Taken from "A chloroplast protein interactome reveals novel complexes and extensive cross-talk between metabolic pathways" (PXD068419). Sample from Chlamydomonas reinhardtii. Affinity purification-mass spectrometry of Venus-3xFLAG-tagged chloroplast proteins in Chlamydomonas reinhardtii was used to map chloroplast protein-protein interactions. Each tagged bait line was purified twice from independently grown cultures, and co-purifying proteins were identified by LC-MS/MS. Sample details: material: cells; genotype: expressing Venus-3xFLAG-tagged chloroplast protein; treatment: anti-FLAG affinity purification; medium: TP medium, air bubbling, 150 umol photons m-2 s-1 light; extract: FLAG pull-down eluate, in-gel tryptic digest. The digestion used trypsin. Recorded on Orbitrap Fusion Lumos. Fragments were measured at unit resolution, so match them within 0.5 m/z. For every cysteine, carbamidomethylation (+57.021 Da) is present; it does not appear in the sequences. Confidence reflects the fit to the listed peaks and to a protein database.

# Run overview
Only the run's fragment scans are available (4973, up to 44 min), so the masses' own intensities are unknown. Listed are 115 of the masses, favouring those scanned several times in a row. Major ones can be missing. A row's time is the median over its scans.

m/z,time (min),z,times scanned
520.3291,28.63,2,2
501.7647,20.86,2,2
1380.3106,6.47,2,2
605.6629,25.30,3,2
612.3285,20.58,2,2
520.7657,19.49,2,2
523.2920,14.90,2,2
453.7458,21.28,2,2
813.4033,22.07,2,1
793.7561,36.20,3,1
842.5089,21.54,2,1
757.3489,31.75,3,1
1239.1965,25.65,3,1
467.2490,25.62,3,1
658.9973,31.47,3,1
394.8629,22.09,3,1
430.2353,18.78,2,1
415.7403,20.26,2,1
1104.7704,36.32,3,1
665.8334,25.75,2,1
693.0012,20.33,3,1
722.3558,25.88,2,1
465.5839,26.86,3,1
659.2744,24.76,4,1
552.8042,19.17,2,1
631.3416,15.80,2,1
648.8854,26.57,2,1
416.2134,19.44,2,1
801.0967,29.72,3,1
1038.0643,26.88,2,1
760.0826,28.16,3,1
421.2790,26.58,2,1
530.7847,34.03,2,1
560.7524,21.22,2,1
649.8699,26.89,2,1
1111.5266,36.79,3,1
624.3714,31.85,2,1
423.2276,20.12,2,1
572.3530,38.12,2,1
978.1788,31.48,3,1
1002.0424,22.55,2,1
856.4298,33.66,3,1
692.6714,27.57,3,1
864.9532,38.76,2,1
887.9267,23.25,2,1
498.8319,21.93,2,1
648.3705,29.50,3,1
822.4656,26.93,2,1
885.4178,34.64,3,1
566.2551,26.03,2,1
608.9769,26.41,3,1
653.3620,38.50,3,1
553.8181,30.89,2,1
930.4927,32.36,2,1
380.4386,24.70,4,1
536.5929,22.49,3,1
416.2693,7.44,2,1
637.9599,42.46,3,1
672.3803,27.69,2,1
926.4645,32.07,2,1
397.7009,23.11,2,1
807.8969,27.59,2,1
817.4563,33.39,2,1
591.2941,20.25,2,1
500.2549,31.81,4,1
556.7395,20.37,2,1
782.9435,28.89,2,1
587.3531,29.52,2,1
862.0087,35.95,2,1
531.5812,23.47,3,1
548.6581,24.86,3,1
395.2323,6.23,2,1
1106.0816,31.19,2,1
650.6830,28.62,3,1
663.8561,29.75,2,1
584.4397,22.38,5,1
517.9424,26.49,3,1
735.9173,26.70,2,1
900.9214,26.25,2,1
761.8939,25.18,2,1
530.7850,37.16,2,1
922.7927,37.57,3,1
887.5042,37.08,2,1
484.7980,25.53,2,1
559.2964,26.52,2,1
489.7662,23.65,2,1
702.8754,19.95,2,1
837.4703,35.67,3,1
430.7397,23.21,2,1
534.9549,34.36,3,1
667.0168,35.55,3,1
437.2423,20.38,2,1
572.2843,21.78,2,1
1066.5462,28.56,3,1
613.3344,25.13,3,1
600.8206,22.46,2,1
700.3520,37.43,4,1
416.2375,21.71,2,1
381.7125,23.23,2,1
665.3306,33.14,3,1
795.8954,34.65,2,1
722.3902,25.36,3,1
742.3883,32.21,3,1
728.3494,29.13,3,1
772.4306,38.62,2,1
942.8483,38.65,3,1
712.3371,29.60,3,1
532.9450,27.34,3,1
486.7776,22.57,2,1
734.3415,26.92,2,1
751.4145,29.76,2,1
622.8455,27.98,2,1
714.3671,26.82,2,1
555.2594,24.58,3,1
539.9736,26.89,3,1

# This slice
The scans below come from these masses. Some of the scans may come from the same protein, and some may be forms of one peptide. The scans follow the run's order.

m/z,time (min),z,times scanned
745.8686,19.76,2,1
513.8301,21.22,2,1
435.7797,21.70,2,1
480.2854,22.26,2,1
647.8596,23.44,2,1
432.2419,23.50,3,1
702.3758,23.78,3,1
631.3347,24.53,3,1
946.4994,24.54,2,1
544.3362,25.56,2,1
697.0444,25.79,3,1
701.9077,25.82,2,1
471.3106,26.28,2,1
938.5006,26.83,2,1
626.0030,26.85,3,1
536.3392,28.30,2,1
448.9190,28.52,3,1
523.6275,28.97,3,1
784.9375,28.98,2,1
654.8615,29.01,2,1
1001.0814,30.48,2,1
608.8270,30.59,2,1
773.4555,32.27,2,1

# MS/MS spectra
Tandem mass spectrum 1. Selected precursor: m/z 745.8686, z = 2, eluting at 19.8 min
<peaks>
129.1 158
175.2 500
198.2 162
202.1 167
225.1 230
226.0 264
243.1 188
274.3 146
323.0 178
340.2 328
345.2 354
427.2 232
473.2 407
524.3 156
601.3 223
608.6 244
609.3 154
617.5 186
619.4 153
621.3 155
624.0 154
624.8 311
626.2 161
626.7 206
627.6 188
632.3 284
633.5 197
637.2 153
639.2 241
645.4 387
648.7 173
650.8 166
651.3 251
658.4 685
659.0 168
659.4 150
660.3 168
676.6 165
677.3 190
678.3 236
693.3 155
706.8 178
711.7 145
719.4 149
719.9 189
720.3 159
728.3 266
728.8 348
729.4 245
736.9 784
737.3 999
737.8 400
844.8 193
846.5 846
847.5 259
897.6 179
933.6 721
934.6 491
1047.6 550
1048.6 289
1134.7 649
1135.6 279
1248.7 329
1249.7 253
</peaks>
Putative peptide: QNNSNSTSGKQAVR - almost certain
Assignments:
175.2 y1
274.3 y2
345.2 y3
473.2 y4
601.3 y5
658.4 y6
846.5 y8
933.6 y9
1047.6 y10
524.3 y10^2
1134.7 y11
1248.7 y12
624.8 y12^2
243.1 b2
645.4 b6
659.0 b13^2
225.1 b2-18
340.2 b3-17
427.2 b4-17
728.3 b7-18
737.3 p-18^2
847.5 y8 13C
934.6 y9 13C
1048.6 y10 13C
1135.6 y11 13C
1249.7 y12 13C

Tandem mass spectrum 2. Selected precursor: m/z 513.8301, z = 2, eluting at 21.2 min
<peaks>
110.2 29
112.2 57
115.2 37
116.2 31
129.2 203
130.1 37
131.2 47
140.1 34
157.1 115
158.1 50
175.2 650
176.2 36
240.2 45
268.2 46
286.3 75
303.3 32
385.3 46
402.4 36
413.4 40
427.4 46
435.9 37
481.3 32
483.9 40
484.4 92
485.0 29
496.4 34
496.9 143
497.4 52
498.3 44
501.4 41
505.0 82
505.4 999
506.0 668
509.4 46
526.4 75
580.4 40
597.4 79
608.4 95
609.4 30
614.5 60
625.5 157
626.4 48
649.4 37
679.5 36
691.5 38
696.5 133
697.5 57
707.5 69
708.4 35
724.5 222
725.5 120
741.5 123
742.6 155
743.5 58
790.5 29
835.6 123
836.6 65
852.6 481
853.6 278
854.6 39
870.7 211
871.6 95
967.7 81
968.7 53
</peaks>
Putative peptide: RQQLVVKR - almost certain
Assignments:
175.2 y1
303.3 y2
402.4 y3
501.4 y4
614.5 y5
742.6 y6
870.7 y7
435.9 y7^2
413.4 b3
526.4 b4
625.5 b5
724.5 b6
852.6 b7
157.1 y1-18
286.3 y2-17
484.4 y4-17
268.2 b2-17
509.4 b4-17
608.4 b5-17
707.5 b6-17
835.6 b7-17
129.2 a1
696.5 a6
505.0 p-18^2
609.4 b5-17 13C
626.4 b5 13C
708.4 b6-17 13C
743.5 y6 13C
836.6 b7-17 13C
871.6 y7 13C

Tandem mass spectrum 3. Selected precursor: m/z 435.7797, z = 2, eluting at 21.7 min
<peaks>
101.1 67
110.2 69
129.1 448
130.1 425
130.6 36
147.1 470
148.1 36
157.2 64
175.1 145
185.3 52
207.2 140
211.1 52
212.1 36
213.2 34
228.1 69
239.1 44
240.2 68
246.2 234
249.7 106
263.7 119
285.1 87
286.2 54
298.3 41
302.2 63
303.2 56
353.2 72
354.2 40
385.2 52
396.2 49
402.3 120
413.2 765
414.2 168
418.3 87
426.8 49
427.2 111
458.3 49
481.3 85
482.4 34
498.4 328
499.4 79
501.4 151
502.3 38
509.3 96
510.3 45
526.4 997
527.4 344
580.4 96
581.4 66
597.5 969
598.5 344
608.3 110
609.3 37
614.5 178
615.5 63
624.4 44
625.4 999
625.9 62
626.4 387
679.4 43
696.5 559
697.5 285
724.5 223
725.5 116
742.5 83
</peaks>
Compared with scan 2, this peptide measures about 156.10 Da lighter. The peaks in common include scan 2's b3, b4, b5 and b6. Shifted by that mass: scan 2's y2 to 147.1 (y1 here), y3 to 246.2 (y2 here), y5 to 458.3 (y4 here).
Putative peptide: RQQLVVK - almost certain
Assignments:
147.1 y1
246.2 y2
458.3 y4
285.1 b2
413.2 b3
526.4 b4
263.7 b4^2
625.4 b5
724.5 b6
228.1 y2-18
396.2 b3-17
509.3 b4-17
608.3 b5-17
129.1 a1
426.8 p-18^2
414.2 b3 13C
527.4 b4 13C
609.3 b5-17 13C
725.5 b6 13C

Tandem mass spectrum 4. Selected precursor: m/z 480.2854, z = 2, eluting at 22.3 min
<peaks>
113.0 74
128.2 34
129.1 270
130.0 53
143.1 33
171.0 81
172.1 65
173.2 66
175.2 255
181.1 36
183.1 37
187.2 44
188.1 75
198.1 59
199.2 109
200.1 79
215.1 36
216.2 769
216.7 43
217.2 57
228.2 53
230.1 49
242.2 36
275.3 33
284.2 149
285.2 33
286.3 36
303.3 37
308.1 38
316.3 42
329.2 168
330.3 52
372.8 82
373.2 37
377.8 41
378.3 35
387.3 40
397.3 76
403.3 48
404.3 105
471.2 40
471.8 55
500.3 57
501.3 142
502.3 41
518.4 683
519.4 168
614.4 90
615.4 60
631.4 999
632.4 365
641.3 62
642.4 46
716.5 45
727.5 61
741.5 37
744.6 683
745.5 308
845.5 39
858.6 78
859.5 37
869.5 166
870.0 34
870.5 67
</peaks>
Putative peptide: TNLLNTKR - almost certain
Assignments:
175.2 y1
303.3 y2
404.3 y3
518.4 y4
631.4 y5
744.6 y6
372.8 y6^2
858.6 y7
216.2 b2
329.2 b3
286.3 y2-17
387.3 y3-17
500.3 y4-18
501.3 y4-17
614.4 y5-17
727.5 y6-17
198.1 b2-18
199.2 b2-17
188.1 a2
502.3 y4-17 13C
519.4 y4 13C
632.4 y5 13C
745.5 y6 13C
859.5 y7 13C

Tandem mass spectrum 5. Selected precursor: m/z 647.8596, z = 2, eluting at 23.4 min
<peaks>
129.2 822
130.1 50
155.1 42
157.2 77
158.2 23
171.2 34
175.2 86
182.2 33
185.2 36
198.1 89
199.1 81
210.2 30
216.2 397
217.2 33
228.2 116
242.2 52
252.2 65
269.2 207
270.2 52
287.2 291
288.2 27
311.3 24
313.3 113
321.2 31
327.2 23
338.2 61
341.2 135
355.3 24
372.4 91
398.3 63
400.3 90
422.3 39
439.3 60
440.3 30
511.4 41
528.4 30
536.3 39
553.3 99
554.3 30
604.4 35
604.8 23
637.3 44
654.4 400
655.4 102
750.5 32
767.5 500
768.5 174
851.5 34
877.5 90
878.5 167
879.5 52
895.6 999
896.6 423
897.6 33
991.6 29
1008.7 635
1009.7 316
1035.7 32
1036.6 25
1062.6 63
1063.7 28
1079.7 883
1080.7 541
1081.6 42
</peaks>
Putative peptide: SKAIQLTNTYR - almost certain
Assignments:
175.2 y1
338.2 y2
439.3 y3
553.3 y4
654.4 y5
767.5 y6
895.6 y7
1008.7 y8
1079.7 y9
604.4 y10^2
216.2 b2
287.2 b3
400.3 b4
528.4 b5
157.2 y1-18
422.3 y3-17
536.3 y4-17
637.3 y5-17
750.5 y6-17
877.5 y7-18
878.5 y7-17
991.6 y8-17
1062.6 y9-17
198.1 b2-18
269.2 b3-18
511.4 b5-17
372.4 a4
554.3 y4 13C
655.4 y5 13C
768.5 y6 13C
879.5 y7-17 13C
896.6 y7 13C
1009.7 y8 13C
1063.7 y9-17 13C
1080.7 y9 13C

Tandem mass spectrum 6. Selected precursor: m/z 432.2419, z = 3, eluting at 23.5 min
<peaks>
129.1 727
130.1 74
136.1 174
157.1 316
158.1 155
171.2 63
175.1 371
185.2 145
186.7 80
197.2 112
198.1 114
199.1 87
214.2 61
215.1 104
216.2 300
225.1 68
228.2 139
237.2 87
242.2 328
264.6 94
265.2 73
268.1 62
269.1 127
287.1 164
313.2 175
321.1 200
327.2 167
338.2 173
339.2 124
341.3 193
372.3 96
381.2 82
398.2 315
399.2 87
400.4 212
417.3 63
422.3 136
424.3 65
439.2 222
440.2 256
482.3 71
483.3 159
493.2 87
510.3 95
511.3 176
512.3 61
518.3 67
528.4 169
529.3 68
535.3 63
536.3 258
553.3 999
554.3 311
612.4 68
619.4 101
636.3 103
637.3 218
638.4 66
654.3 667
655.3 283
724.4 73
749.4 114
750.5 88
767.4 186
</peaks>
The same neutral mass as scan 5, in a different charge state and at about the same time. Shared peaks include that scan's b4, b5, y1, y2, y3, y4, y5 and y6.
Putative peptide: SKAIQLTNTYR - almost certain
Assignments:
175.1 y1
338.2 y2
439.2 y3
553.3 y4
654.3 y5
767.4 y6
216.2 b2
287.1 b3
400.4 b4
528.4 b5
264.6 b5^2
157.1 y1-18
535.3 y4-18
536.3 y4-17
637.3 y5-17
198.1 b2-18
269.1 b3-18
724.4 b7-18
321.1 y2-17 or b6^2
136.1 Imm-Y
529.3 b5 13C
554.3 y4 13C
638.4 y5-17 13C
655.3 y5 13C

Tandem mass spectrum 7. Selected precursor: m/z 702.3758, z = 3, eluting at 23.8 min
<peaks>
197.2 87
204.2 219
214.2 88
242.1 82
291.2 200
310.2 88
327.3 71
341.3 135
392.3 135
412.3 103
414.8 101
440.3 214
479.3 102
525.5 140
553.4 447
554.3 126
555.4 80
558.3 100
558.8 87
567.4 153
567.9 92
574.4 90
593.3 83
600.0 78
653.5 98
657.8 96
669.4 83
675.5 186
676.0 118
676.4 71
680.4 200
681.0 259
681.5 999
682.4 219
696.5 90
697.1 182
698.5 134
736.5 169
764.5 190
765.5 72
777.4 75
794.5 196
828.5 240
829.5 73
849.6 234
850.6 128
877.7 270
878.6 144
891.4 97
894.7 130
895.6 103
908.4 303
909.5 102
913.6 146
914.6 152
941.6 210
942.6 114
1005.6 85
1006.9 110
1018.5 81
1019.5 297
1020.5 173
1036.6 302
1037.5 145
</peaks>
Putative peptide: GRLLIQM(ox)LKQNNSNSTSGK - almost certain
Assignments:
204.2 y2
291.2 y3
392.3 y4
479.3 y5
593.3 y6
680.4 y7
794.5 y8
908.4 y9
1036.6 y10
214.2 b2
327.3 b3
440.3 b4
553.4 b5
681.5 b6
828.5 b7
414.8 b7^2
941.6 b8
1019.5 y10-17
525.5 a5
653.5 a6
913.6 a8
696.5 p-18^3
554.3 b5 13C
682.4 b6 13C
829.5 b7 13C
909.5 y9 13C
942.6 b8 13C
1020.5 y10-17 13C
1037.5 y10 13C

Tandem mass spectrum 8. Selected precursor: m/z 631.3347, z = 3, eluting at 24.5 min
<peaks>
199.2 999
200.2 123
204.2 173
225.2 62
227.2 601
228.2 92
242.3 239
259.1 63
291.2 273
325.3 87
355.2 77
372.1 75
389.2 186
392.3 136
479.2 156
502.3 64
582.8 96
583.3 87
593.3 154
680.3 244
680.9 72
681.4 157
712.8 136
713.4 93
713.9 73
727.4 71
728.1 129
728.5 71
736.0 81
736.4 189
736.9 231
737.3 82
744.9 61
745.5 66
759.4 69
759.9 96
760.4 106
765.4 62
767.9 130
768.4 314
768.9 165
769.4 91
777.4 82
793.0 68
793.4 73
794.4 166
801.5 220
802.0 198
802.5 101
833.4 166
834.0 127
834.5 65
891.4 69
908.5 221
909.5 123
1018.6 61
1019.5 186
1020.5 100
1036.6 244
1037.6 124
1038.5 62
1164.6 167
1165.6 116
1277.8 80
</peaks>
Compared with scan 7, the neutral mass is about 213.12 Da lighter. Recurring here: that scan's y3, y4, y5, y6, y7, y8, y9 and y10. Shifted by that mass: scan 7's b4 to 227.2 (b2 here).
Putative peptide: LLIQM(ox)LKQNNSNSTSGK - almost certain
Assignments:
204.2 y2
291.2 y3
392.3 y4
479.2 y5
593.3 y6
680.3 y7
794.4 y8
908.5 y9
1036.6 y10
1164.6 y11
582.8 y11^2
1277.8 y12
712.8 y13^2
833.4 y15^2
227.2 b2
801.5 b14^2
891.4 y9-17
1018.6 y10-18
199.2 a2
909.5 y9 13C
1037.6 y10 13C
1165.6 y11 13C

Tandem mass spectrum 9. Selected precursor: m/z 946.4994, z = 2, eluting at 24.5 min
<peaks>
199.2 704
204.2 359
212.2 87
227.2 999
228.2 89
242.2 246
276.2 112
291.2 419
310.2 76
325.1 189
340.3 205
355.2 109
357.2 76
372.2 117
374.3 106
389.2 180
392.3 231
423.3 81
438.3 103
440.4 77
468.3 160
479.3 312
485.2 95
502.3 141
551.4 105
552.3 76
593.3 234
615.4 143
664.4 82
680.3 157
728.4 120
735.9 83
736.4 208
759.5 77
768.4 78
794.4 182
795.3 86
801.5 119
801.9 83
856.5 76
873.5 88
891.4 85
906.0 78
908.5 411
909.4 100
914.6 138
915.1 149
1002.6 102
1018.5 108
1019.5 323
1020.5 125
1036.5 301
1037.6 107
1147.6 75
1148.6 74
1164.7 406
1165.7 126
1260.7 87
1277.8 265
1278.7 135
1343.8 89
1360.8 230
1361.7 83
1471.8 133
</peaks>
The same neutral mass as scan 8, in a different charge state and at about the same time. Shared peaks include scan 8's y5, y6, y7, y8, y9, y10, y11 and y12.
Putative peptide: LLIQM(ox)LKQNNSNSTSGK - almost certain
Assignments:
204.2 y2
291.2 y3
392.3 y4
479.3 y5
593.3 y6
680.3 y7
794.4 y8
908.5 y9
1036.5 y10
1164.7 y11
1277.8 y12
227.2 b2
340.3 b3
468.3 b4
615.4 b5
728.4 b6
856.5 b7
801.5 b14^2
873.5 b16^2
374.3 y4-18
891.4 y9-17
1018.5 y10-18
1019.5 y10-17
1147.6 y11-17
1260.7 y12-17
199.2 a2
440.4 a4
795.3 y8 13C
909.4 y9 13C
1020.5 y10-17 13C
1037.6 y10 13C
1165.7 y11 13C
1278.7 y12 13C

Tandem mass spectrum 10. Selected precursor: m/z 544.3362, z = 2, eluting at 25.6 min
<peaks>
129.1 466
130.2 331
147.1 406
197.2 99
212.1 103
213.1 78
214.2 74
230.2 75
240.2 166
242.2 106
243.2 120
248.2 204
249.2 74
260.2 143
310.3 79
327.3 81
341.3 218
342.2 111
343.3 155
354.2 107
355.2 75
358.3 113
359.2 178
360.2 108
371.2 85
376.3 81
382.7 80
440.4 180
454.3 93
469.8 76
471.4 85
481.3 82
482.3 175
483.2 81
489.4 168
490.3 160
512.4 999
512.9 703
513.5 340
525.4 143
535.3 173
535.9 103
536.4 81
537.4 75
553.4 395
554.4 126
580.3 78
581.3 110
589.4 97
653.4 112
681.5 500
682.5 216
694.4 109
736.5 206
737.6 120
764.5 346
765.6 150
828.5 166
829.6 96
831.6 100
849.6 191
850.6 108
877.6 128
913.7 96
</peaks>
Compared with scan 7, this peptide measures about 1017.45 Da lighter. Shared peaks include that scan's b2, b3, b4, b5, b6 and b7.
Putative peptide: GRLLIQM(ox)LK - almost certain
Assignments:
147.1 y1
260.2 y2
535.3 y4
214.2 b2
327.3 b3
440.4 b4
553.4 b5
681.5 b6
828.5 b7
129.1 y1-18
242.2 y2-18
197.2 b2-17
310.3 b3-17
525.4 a5
653.4 a6
913.7 a8
554.4 b5 13C
682.5 b6 13C
829.6 b7 13C

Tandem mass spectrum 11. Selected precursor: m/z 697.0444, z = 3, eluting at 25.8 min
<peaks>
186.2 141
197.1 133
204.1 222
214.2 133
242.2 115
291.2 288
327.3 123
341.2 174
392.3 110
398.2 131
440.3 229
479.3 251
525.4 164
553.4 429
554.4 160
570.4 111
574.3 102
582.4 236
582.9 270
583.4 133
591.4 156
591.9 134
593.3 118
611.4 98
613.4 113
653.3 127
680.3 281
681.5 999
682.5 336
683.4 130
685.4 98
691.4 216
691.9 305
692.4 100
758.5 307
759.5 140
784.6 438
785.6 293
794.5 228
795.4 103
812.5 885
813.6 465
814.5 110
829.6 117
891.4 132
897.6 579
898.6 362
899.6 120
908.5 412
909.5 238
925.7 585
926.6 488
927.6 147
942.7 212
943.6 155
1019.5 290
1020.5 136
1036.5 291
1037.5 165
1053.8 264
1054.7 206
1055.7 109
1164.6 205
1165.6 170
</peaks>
Relative to scan 7, this peptide measures about 15.99 Da lighter. The peaks in common include scan 7's y3, y4, y5, y6, y7, y8, y9 and y10. Shifted by that mass: scan 7's b7 to 812.5, b8 to 925.7.
Putative peptide: GRLLIQMLKQNNSNSTSGK - almost certain
Assignments:
204.1 y2
291.2 y3
392.3 y4
479.3 y5
593.3 y6
680.3 y7
794.5 y8
908.5 y9
1036.5 y10
1164.6 y11
214.2 b2
327.3 b3
440.3 b4
553.4 b5
681.5 b6
812.5 b7
925.7 b8
1053.8 b9
591.4 b10^2
1019.5 y10-17
525.4 a5
784.6 a7
897.6 a8
186.2 a2 or y2-18
691.4 p-18^3
554.4 b5 13C
682.5 b6 13C
795.4 y8 13C
813.6 b7 13C
909.5 y9 13C
1020.5 y10-17 13C
1037.5 y10 13C
1054.7 b9 13C
1165.6 y11 13C

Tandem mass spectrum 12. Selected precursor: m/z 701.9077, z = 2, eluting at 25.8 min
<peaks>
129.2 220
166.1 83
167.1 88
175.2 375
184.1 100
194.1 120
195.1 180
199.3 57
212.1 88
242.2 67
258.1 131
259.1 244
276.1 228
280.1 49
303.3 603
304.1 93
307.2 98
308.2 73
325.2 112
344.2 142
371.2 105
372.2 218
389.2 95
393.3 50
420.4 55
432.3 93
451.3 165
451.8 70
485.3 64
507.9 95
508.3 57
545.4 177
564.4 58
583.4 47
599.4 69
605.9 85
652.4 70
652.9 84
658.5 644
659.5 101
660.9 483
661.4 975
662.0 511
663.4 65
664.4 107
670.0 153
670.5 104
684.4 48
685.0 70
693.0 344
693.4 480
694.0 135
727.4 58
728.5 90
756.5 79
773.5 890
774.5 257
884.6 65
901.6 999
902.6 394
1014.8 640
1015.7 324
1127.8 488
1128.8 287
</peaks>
Putative peptide: QM(ox)IIKDILEKR - almost certain
Assignments:
175.2 y1
303.3 y2
432.3 y3
545.4 y4
658.5 y5
773.5 y6
901.6 y7
451.3 y7^2
1014.8 y8
507.9 y8^2
1127.8 y9
564.4 y9^2
276.1 b2
389.2 b3
756.5 y6-17
884.6 y7-17
258.1 b2-18
259.1 b2-17
371.2 b3-18
372.2 b3-17
485.3 b4-17
727.4 b6-18
728.5 b6-17
693.0 p-18^2
659.5 y5 13C
774.5 y6 13C
902.6 y7 13C
1015.7 y8 13C
1128.8 y9 13C

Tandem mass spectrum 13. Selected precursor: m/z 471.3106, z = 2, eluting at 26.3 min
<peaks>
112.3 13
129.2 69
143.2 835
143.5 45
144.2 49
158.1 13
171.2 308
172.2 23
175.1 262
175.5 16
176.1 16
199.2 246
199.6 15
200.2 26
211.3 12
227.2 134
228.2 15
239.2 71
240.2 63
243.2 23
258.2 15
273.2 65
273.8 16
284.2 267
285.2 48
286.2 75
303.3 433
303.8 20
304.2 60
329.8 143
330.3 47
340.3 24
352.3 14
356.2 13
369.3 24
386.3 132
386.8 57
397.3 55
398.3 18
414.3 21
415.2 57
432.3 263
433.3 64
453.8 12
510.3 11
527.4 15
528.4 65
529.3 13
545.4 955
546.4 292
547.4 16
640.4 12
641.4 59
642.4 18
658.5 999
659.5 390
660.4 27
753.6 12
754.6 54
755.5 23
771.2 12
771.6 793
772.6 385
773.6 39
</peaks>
Putative peptide: GILLLEKR - almost certain
Assignments:
175.1 y1
303.3 y2
432.3 y3
545.4 y4
273.2 y4^2
658.5 y5
329.8 y5^2
771.6 y6
386.3 y6^2
171.2 b2
284.2 b3
397.3 b4
286.2 y2-17
414.3 y3-18
415.2 y3-17
528.4 y4-17
641.4 y5-17
754.6 y6-17
143.2 a2
369.3 a4
398.3 b4 13C
433.3 y3 13C
529.3 y4-17 13C
546.4 y4 13C
642.4 y5-17 13C
659.5 y5 13C
755.5 y6-17 13C
772.6 y6 13C

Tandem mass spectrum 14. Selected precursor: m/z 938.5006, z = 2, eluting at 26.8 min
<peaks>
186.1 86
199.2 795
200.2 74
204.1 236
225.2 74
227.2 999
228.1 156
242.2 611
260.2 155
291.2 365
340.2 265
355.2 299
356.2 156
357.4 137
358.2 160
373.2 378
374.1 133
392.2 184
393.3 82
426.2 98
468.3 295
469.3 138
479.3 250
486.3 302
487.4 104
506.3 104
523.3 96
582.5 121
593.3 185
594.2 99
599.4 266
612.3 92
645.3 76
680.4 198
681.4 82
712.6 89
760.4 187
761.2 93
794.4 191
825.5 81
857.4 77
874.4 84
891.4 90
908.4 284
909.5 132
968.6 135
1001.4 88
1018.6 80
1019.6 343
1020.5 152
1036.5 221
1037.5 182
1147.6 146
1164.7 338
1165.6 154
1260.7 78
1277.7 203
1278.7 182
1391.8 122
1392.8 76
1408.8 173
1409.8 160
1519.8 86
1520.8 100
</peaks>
Against scan 8, this peptide measures about 16.00 Da lighter. Shared peaks include that scan's y5, y6, y7, y8, y9, y10, y11 and y12. Moved by the same mass, divided by the ion's charge: scan 8's y15^2 to 825.5.
Putative peptide: LLIQMLKQNNSNSTSGK - almost certain
Assignments:
204.1 y2
291.2 y3
392.2 y4
479.3 y5
593.3 y6
680.4 y7
794.4 y8
908.4 y9
1036.5 y10
1164.7 y11
1277.7 y12
1408.8 y13
825.5 y15^2
227.2 b2
340.2 b3
468.3 b4
599.4 b5
712.6 b6
968.6 b8
186.1 y2-18
891.4 y9-17
1147.6 y11-17
1260.7 y12-17
1519.8 y14-17
199.2 a2
681.4 y7 13C
909.5 y9 13C
1037.5 y10 13C
1165.6 y11 13C
1278.7 y12 13C
1409.8 y13 13C
1520.8 y14-17 13C

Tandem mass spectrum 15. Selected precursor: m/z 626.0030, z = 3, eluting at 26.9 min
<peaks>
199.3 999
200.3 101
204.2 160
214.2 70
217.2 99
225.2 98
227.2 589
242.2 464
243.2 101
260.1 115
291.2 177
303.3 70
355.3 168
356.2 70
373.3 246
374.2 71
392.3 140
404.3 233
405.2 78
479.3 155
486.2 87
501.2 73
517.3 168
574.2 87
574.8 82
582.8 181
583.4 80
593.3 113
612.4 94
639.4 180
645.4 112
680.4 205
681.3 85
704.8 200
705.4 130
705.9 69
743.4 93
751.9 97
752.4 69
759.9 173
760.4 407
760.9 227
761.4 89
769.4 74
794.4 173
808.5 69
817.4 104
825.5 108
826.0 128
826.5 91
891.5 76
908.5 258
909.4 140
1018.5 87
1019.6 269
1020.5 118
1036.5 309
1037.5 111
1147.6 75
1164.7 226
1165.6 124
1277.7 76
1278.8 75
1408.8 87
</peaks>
The same neutral mass as scan 14, in a different charge state and at about the same time. The peaks in common include that scan's y7, y8, y9, y10, y11, y12, y13 and y15^2.
Putative peptide: LLIQMLKQNNSNSTSGK - almost certain
Assignments:
204.2 y2
291.2 y3
392.3 y4
479.3 y5
593.3 y6
680.4 y7
794.4 y8
908.5 y9
1036.5 y10
1164.7 y11
582.8 y11^2
1277.7 y12
639.4 y12^2
1408.8 y13
704.8 y13^2
825.5 y15^2
227.2 b2
891.5 y9-17
1018.5 y10-18
1147.6 y11-17
759.9 y14-18^2
199.3 a2
681.3 y7 13C
909.4 y9 13C
1037.5 y10 13C
1165.6 y11 13C
1278.8 y12 13C

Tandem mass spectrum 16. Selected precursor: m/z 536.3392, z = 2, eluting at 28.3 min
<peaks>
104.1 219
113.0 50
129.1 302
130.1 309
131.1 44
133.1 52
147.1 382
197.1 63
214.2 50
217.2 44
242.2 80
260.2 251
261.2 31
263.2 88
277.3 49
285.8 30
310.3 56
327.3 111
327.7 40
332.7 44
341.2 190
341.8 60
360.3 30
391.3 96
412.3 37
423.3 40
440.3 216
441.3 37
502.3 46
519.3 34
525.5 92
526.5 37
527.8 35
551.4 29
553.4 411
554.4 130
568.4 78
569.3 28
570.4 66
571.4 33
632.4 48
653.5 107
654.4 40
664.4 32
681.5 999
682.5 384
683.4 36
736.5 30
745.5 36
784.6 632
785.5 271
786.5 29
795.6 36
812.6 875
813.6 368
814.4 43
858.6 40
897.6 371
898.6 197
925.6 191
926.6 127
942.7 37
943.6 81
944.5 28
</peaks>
Against scan 10, the neutral mass is about 15.99 Da lighter. Shared peaks include scan 10's b2, b3, b4, b5, b6, y1 and y2. Shifted by that mass: scan 10's b7 to 812.6, y4 to 519.3.
Putative peptide: GRLLIQMLK - almost certain
Assignments:
147.1 y1
260.2 y2
391.3 y3
519.3 y4
632.4 y5
745.5 y6
858.6 y7
214.2 b2
327.3 b3
440.3 b4
553.4 b5
681.5 b6
341.2 b6^2
812.6 b7
925.6 b8
129.1 y1-18
242.2 y2-18
502.3 y4-17
197.1 b2-17
310.3 b3-17
423.3 b4-17
664.4 b6-17
795.6 b7-17
412.3 a4
525.5 a5
653.5 a6
104.1 Imm-M
441.3 b4 13C
554.4 b5 13C
682.5 b6 13C
813.6 b7 13C
926.6 b8 13C

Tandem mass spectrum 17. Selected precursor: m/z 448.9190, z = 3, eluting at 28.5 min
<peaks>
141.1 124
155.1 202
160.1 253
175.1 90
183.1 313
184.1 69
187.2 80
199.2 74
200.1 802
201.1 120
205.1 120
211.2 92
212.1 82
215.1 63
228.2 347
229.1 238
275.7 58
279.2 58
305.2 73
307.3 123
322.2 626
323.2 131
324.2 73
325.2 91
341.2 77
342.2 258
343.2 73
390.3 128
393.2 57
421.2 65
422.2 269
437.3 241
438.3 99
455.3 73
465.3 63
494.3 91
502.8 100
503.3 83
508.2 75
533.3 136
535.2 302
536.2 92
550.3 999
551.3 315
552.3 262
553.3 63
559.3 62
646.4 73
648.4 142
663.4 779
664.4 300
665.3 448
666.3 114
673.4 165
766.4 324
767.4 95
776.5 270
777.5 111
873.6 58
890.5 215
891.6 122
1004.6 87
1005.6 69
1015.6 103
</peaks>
Putative peptide: NLLNNLICSRK - almost certain
Assignments:
390.3 y3
550.3 y4
275.7 y4^2
663.4 y5
776.5 y6
890.5 y7
1004.6 y8
502.8 y8^2
559.3 y9^2
228.2 b2
341.2 b3
455.3 b4
533.3 y4-17
646.4 y5-17
873.6 y7-17
211.2 b2-17
200.1 a2
551.3 y4 13C
664.4 y5 13C
777.5 y6 13C
891.6 y7 13C
1005.6 y8 13C

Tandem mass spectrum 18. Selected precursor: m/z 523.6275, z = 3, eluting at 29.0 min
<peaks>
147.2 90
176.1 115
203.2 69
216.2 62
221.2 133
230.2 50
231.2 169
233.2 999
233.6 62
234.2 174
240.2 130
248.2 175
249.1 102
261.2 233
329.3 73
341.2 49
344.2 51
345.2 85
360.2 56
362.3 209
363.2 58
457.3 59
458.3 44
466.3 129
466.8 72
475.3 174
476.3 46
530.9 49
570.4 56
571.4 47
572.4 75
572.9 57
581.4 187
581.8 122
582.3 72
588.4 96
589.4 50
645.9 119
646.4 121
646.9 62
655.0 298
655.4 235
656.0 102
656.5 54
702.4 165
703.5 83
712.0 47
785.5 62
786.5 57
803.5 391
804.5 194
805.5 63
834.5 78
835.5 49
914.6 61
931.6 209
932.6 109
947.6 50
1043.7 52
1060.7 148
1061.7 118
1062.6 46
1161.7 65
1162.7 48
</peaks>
Putative peptide: FLFTEKTNLLNTK - almost certain
Assignments:
147.2 y1
248.2 y2
362.3 y3
475.3 y4
588.4 y5
803.5 y7
931.6 y8
466.3 y8^2
1060.7 y9
530.9 y9^2
1161.7 y10
581.4 y10^2
655.0 y11^2
261.2 b2
230.2 y2-18
231.2 y2-17
344.2 y3-18
345.2 y3-17
570.4 y5-18
785.5 y7-18
914.6 y8-17
1043.7 y9-17
572.4 y10-18^2
645.9 y11-18^2
233.2 a2
702.4 y6 or y12-18^2
363.2 y3 13C
476.3 y4 13C
589.4 y5 13C
804.5 y7 13C
932.6 y8 13C
1061.7 y9 13C
1162.7 y10 13C

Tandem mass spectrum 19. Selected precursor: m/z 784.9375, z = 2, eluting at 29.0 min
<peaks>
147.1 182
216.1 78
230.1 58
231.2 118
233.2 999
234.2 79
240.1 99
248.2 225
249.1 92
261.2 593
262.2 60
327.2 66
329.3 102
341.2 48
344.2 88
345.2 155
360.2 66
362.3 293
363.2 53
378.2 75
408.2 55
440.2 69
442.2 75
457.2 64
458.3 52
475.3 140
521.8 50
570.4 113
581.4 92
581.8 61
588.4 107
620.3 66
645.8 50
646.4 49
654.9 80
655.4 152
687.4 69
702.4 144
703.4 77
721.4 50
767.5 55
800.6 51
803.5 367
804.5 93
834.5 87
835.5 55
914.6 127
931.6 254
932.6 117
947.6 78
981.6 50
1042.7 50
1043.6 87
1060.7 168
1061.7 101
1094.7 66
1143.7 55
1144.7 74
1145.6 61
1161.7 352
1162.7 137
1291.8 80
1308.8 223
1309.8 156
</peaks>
Same neutral mass as scan 18, in a different charge state and at about the same time. Recurring here: that scan's y4, y5, y7, y8, y9, y10, y10^2 and y11^2.
Putative peptide: FLFTEKTNLLNTK - almost certain
Assignments:
147.1 y1
248.2 y2
362.3 y3
475.3 y4
588.4 y5
702.4 y6
803.5 y7
931.6 y8
1060.7 y9
1161.7 y10
581.4 y10^2
1308.8 y11
655.4 y11^2
261.2 b2
408.2 b3
981.6 b8
1094.7 b9
230.1 y2-18
231.2 y2-17
344.2 y3-18
345.2 y3-17
570.4 y5-18
914.6 y8-17
1042.7 y9-18
1043.6 y9-17
521.8 y9-18^2
1143.7 y10-18
1144.7 y10-17
1291.8 y11-17
620.3 b5-18
233.2 a2
363.2 y3 13C
703.4 y6 13C
804.5 y7 13C
932.6 y8 13C
1061.7 y9 13C
1145.6 y10-17 13C
1162.7 y10 13C
1309.8 y11 13C

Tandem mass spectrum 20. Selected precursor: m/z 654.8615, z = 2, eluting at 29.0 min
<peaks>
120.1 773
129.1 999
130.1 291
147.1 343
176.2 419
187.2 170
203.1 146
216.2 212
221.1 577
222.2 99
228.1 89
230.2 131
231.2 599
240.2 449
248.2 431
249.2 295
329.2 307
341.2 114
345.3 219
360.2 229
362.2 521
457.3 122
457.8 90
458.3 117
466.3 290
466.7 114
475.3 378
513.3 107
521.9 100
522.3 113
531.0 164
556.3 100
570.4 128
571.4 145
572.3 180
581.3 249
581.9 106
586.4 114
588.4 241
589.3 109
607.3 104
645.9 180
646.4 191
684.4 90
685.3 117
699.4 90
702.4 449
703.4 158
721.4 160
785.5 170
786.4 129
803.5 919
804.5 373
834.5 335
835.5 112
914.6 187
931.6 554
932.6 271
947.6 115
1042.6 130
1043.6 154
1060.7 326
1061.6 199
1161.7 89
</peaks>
Compared with scan 19, the neutral mass is about 260.15 Da lighter. Shared peaks include scan 19's y3, y4, y5, y6, y7, y8, y9 and y10. Shifted by that mass: scan 19's b8 to 721.4 (b6 here), b9 to 834.5 (b7 here).
Putative peptide: FTEKTNLLNTK - almost certain
Assignments:
147.1 y1
248.2 y2
362.2 y3
475.3 y4
588.4 y5
702.4 y6
803.5 y7
931.6 y8
1060.7 y9
531.0 y9^2
1161.7 y10
249.2 b2
607.3 b5
721.4 b6
834.5 b7
947.6 b8
129.1 y1-18
230.2 y2-18
345.3 y3-17
570.4 y5-18
571.4 y5-17
684.4 y6-18
914.6 y8-17
1042.6 y9-18
231.2 b2-18
360.2 b3-18
221.1 a2
457.3 y4-18 or y8-18^2
1043.6 b9-18 or y9-17
645.9 p-18^2
589.3 y5 13C
804.5 y7 13C
835.5 b7 13C
932.6 y8 13C

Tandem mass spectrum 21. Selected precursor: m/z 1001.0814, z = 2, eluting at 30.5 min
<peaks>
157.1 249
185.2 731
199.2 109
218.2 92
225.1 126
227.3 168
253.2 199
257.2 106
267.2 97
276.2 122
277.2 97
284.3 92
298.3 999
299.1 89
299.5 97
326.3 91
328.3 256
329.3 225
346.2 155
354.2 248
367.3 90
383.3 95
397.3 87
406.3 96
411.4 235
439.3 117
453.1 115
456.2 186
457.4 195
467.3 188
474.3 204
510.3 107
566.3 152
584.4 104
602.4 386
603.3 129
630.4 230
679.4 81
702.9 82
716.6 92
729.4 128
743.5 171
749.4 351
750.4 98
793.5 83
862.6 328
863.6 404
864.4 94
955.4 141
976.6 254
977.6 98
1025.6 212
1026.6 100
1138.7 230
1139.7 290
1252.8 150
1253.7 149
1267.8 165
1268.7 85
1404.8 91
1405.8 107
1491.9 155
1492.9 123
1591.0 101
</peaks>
Putative peptide: ALLLVSHELYLFKQQAK - almost certain
Assignments:
218.2 y2
346.2 y3
474.3 y4
602.4 y5
749.4 y6
862.6 y7
1025.6 y8
1138.7 y9
1267.8 y10
1404.8 y11
702.9 y11^2
1491.9 y12
1591.0 y13
185.2 b2
298.3 b3
411.4 b4
510.3 b5
863.6 b8
976.6 b9
1139.7 b10
1252.8 b11
328.3 y3-18
456.2 y4-18
457.4 y4-17
584.4 y5-18
716.6 b7-18
157.1 a2
383.3 a4
603.3 y5 13C
750.4 y6 13C
864.4 b8 13C
977.6 b9 13C
1026.6 y8 13C
1268.7 y10 13C
1492.9 y12 13C

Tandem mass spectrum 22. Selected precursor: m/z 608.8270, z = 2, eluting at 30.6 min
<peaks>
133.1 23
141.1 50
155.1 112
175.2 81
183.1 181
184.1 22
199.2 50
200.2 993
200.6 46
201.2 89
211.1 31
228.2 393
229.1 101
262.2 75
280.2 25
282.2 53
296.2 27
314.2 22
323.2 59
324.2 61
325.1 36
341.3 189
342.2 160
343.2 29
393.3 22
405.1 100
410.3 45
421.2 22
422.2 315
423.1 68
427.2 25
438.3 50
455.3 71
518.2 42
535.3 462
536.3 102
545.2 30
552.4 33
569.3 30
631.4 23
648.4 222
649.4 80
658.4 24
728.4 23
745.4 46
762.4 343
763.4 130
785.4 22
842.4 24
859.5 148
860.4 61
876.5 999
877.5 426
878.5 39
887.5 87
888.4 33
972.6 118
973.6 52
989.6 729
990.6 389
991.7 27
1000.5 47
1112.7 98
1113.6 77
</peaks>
Compared with scan 17, the neutral mass is about 128.10 Da lighter. Shared peaks include that scan's b2, b3 and b4. Moved by the same mass: that scan's y3 to 262.2 (y2 here), y4 to 422.2 (y3 here), y5 to 535.3 (y4 here), y6 to 648.4 (y5 here), y7 to 762.4 (y6 here).
Putative peptide: NLLNNLICSR - almost certain
Assignments:
175.2 y1
262.2 y2
422.2 y3
535.3 y4
648.4 y5
762.4 y6
876.5 y7
989.6 y8
228.2 b2
341.3 b3
455.3 b4
569.3 b5
405.1 y3-17
518.2 y4-17
631.4 y5-17
745.4 y6-17
859.5 y7-17
972.6 y8-17
211.1 b2-17
323.2 b3-18
324.2 b3-17
438.3 b4-17
552.4 b5-17
200.2 a2
423.1 y3 13C
536.3 y4 13C
649.4 y5 13C
763.4 y6 13C
860.4 y7-17 13C
877.5 y7 13C
973.6 y8-17 13C
990.6 y8 13C

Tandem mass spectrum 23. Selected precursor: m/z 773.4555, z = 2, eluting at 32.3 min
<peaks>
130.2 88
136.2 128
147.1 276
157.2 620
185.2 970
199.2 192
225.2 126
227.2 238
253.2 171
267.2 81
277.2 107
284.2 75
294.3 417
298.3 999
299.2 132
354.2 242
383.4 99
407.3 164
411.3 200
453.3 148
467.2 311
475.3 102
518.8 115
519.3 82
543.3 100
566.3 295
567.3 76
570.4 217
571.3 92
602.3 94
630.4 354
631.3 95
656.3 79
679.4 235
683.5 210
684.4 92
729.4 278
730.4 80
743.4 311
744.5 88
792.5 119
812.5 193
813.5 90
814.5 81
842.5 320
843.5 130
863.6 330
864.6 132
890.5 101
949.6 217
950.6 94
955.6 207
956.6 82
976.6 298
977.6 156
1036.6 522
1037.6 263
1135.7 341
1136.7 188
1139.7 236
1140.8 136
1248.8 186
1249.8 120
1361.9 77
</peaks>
Compared with scan 21, the neutral mass is about 455.25 Da lighter. The peaks in common include scan 21's b2, b3, b4, b8, b9 and b10. Moved by the same mass: that scan's y5 to 147.1 (y1 here), y6 to 294.3 (y2 here), y7 to 407.3 (y3 here), y8 to 570.4 (y4 here), y9 to 683.5 (y5 here).
Putative peptide: ALLLVSHELYLFK - almost certain
Assignments:
147.1 y1
294.3 y2
407.3 y3
570.4 y4
683.5 y5
812.5 y6
949.6 y7
475.3 y7^2
1036.6 y8
518.8 y8^2
1135.7 y9
1248.8 y10
1361.9 y11
185.2 b2
298.3 b3
411.3 b4
863.6 b8
976.6 b9
1139.7 b10
130.2 y1-17
277.2 y2-17
157.2 a2
383.4 a4
136.2 Imm-Y
571.3 y4 13C
684.4 y5 13C
813.5 y6 13C
864.6 b8 13C
950.6 y7 13C
977.6 b9 13C
1037.6 y8 13C
1136.7 y9 13C
1140.8 b10 13C
1249.8 y10 13C

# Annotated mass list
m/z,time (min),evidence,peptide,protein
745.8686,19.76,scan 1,QNNSNSTSGKQAVR,rps2
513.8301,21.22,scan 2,RQQLVVKR,rps2
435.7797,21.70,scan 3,RQQLVVK,rps2
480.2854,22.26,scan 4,TNLLNTKR,rps2
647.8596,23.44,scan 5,SKAIQLTNTYR,rps2
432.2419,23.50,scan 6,SKAIQLTNTYR,rps2
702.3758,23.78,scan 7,GRLLIQM(ox)LKQNNSNSTSGK,rps2
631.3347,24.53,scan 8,LLIQM(ox)LKQNNSNSTSGK,rps2
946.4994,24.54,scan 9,LLIQM(ox)LKQNNSNSTSGK,rps2
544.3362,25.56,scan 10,GRLLIQM(ox)LK,rps2
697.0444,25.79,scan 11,GRLLIQMLKQNNSNSTSGK,rps2
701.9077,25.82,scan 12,QM(ox)IIKDILEKR,rps2
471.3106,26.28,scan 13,GILLLEKR,rps2
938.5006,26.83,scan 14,LLIQMLKQNNSNSTSGK,rps2
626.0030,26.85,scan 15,LLIQMLKQNNSNSTSGK,rps2
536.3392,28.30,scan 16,GRLLIQMLK,rps2
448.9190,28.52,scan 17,NLLNNLICSRK,rps2
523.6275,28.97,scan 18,FLFTEKTNLLNTK,rps2
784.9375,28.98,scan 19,FLFTEKTNLLNTK,rps2
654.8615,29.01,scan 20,FTEKTNLLNTK,rps2
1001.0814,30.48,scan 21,ALLLVSHELYLFKQQAK,rps2
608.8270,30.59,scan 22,NLLNNLICSR,rps2
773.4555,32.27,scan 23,ALLLVSHELYLFK,rps2

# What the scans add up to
- Scans 1, 2, 3, 4, 5, 6, 7, 8, 9, 10, 11, 12, 13, 14, 15, 16, 17, 18, 19, 20, 21, 22 and 23: 16 peptides of Small ribosomal subunit protein uS2c (rps2, A0A218N8X3). These scans cover residues 446-456, 481-517, 524-538, 550-571 and 578-594 of its 910 residues.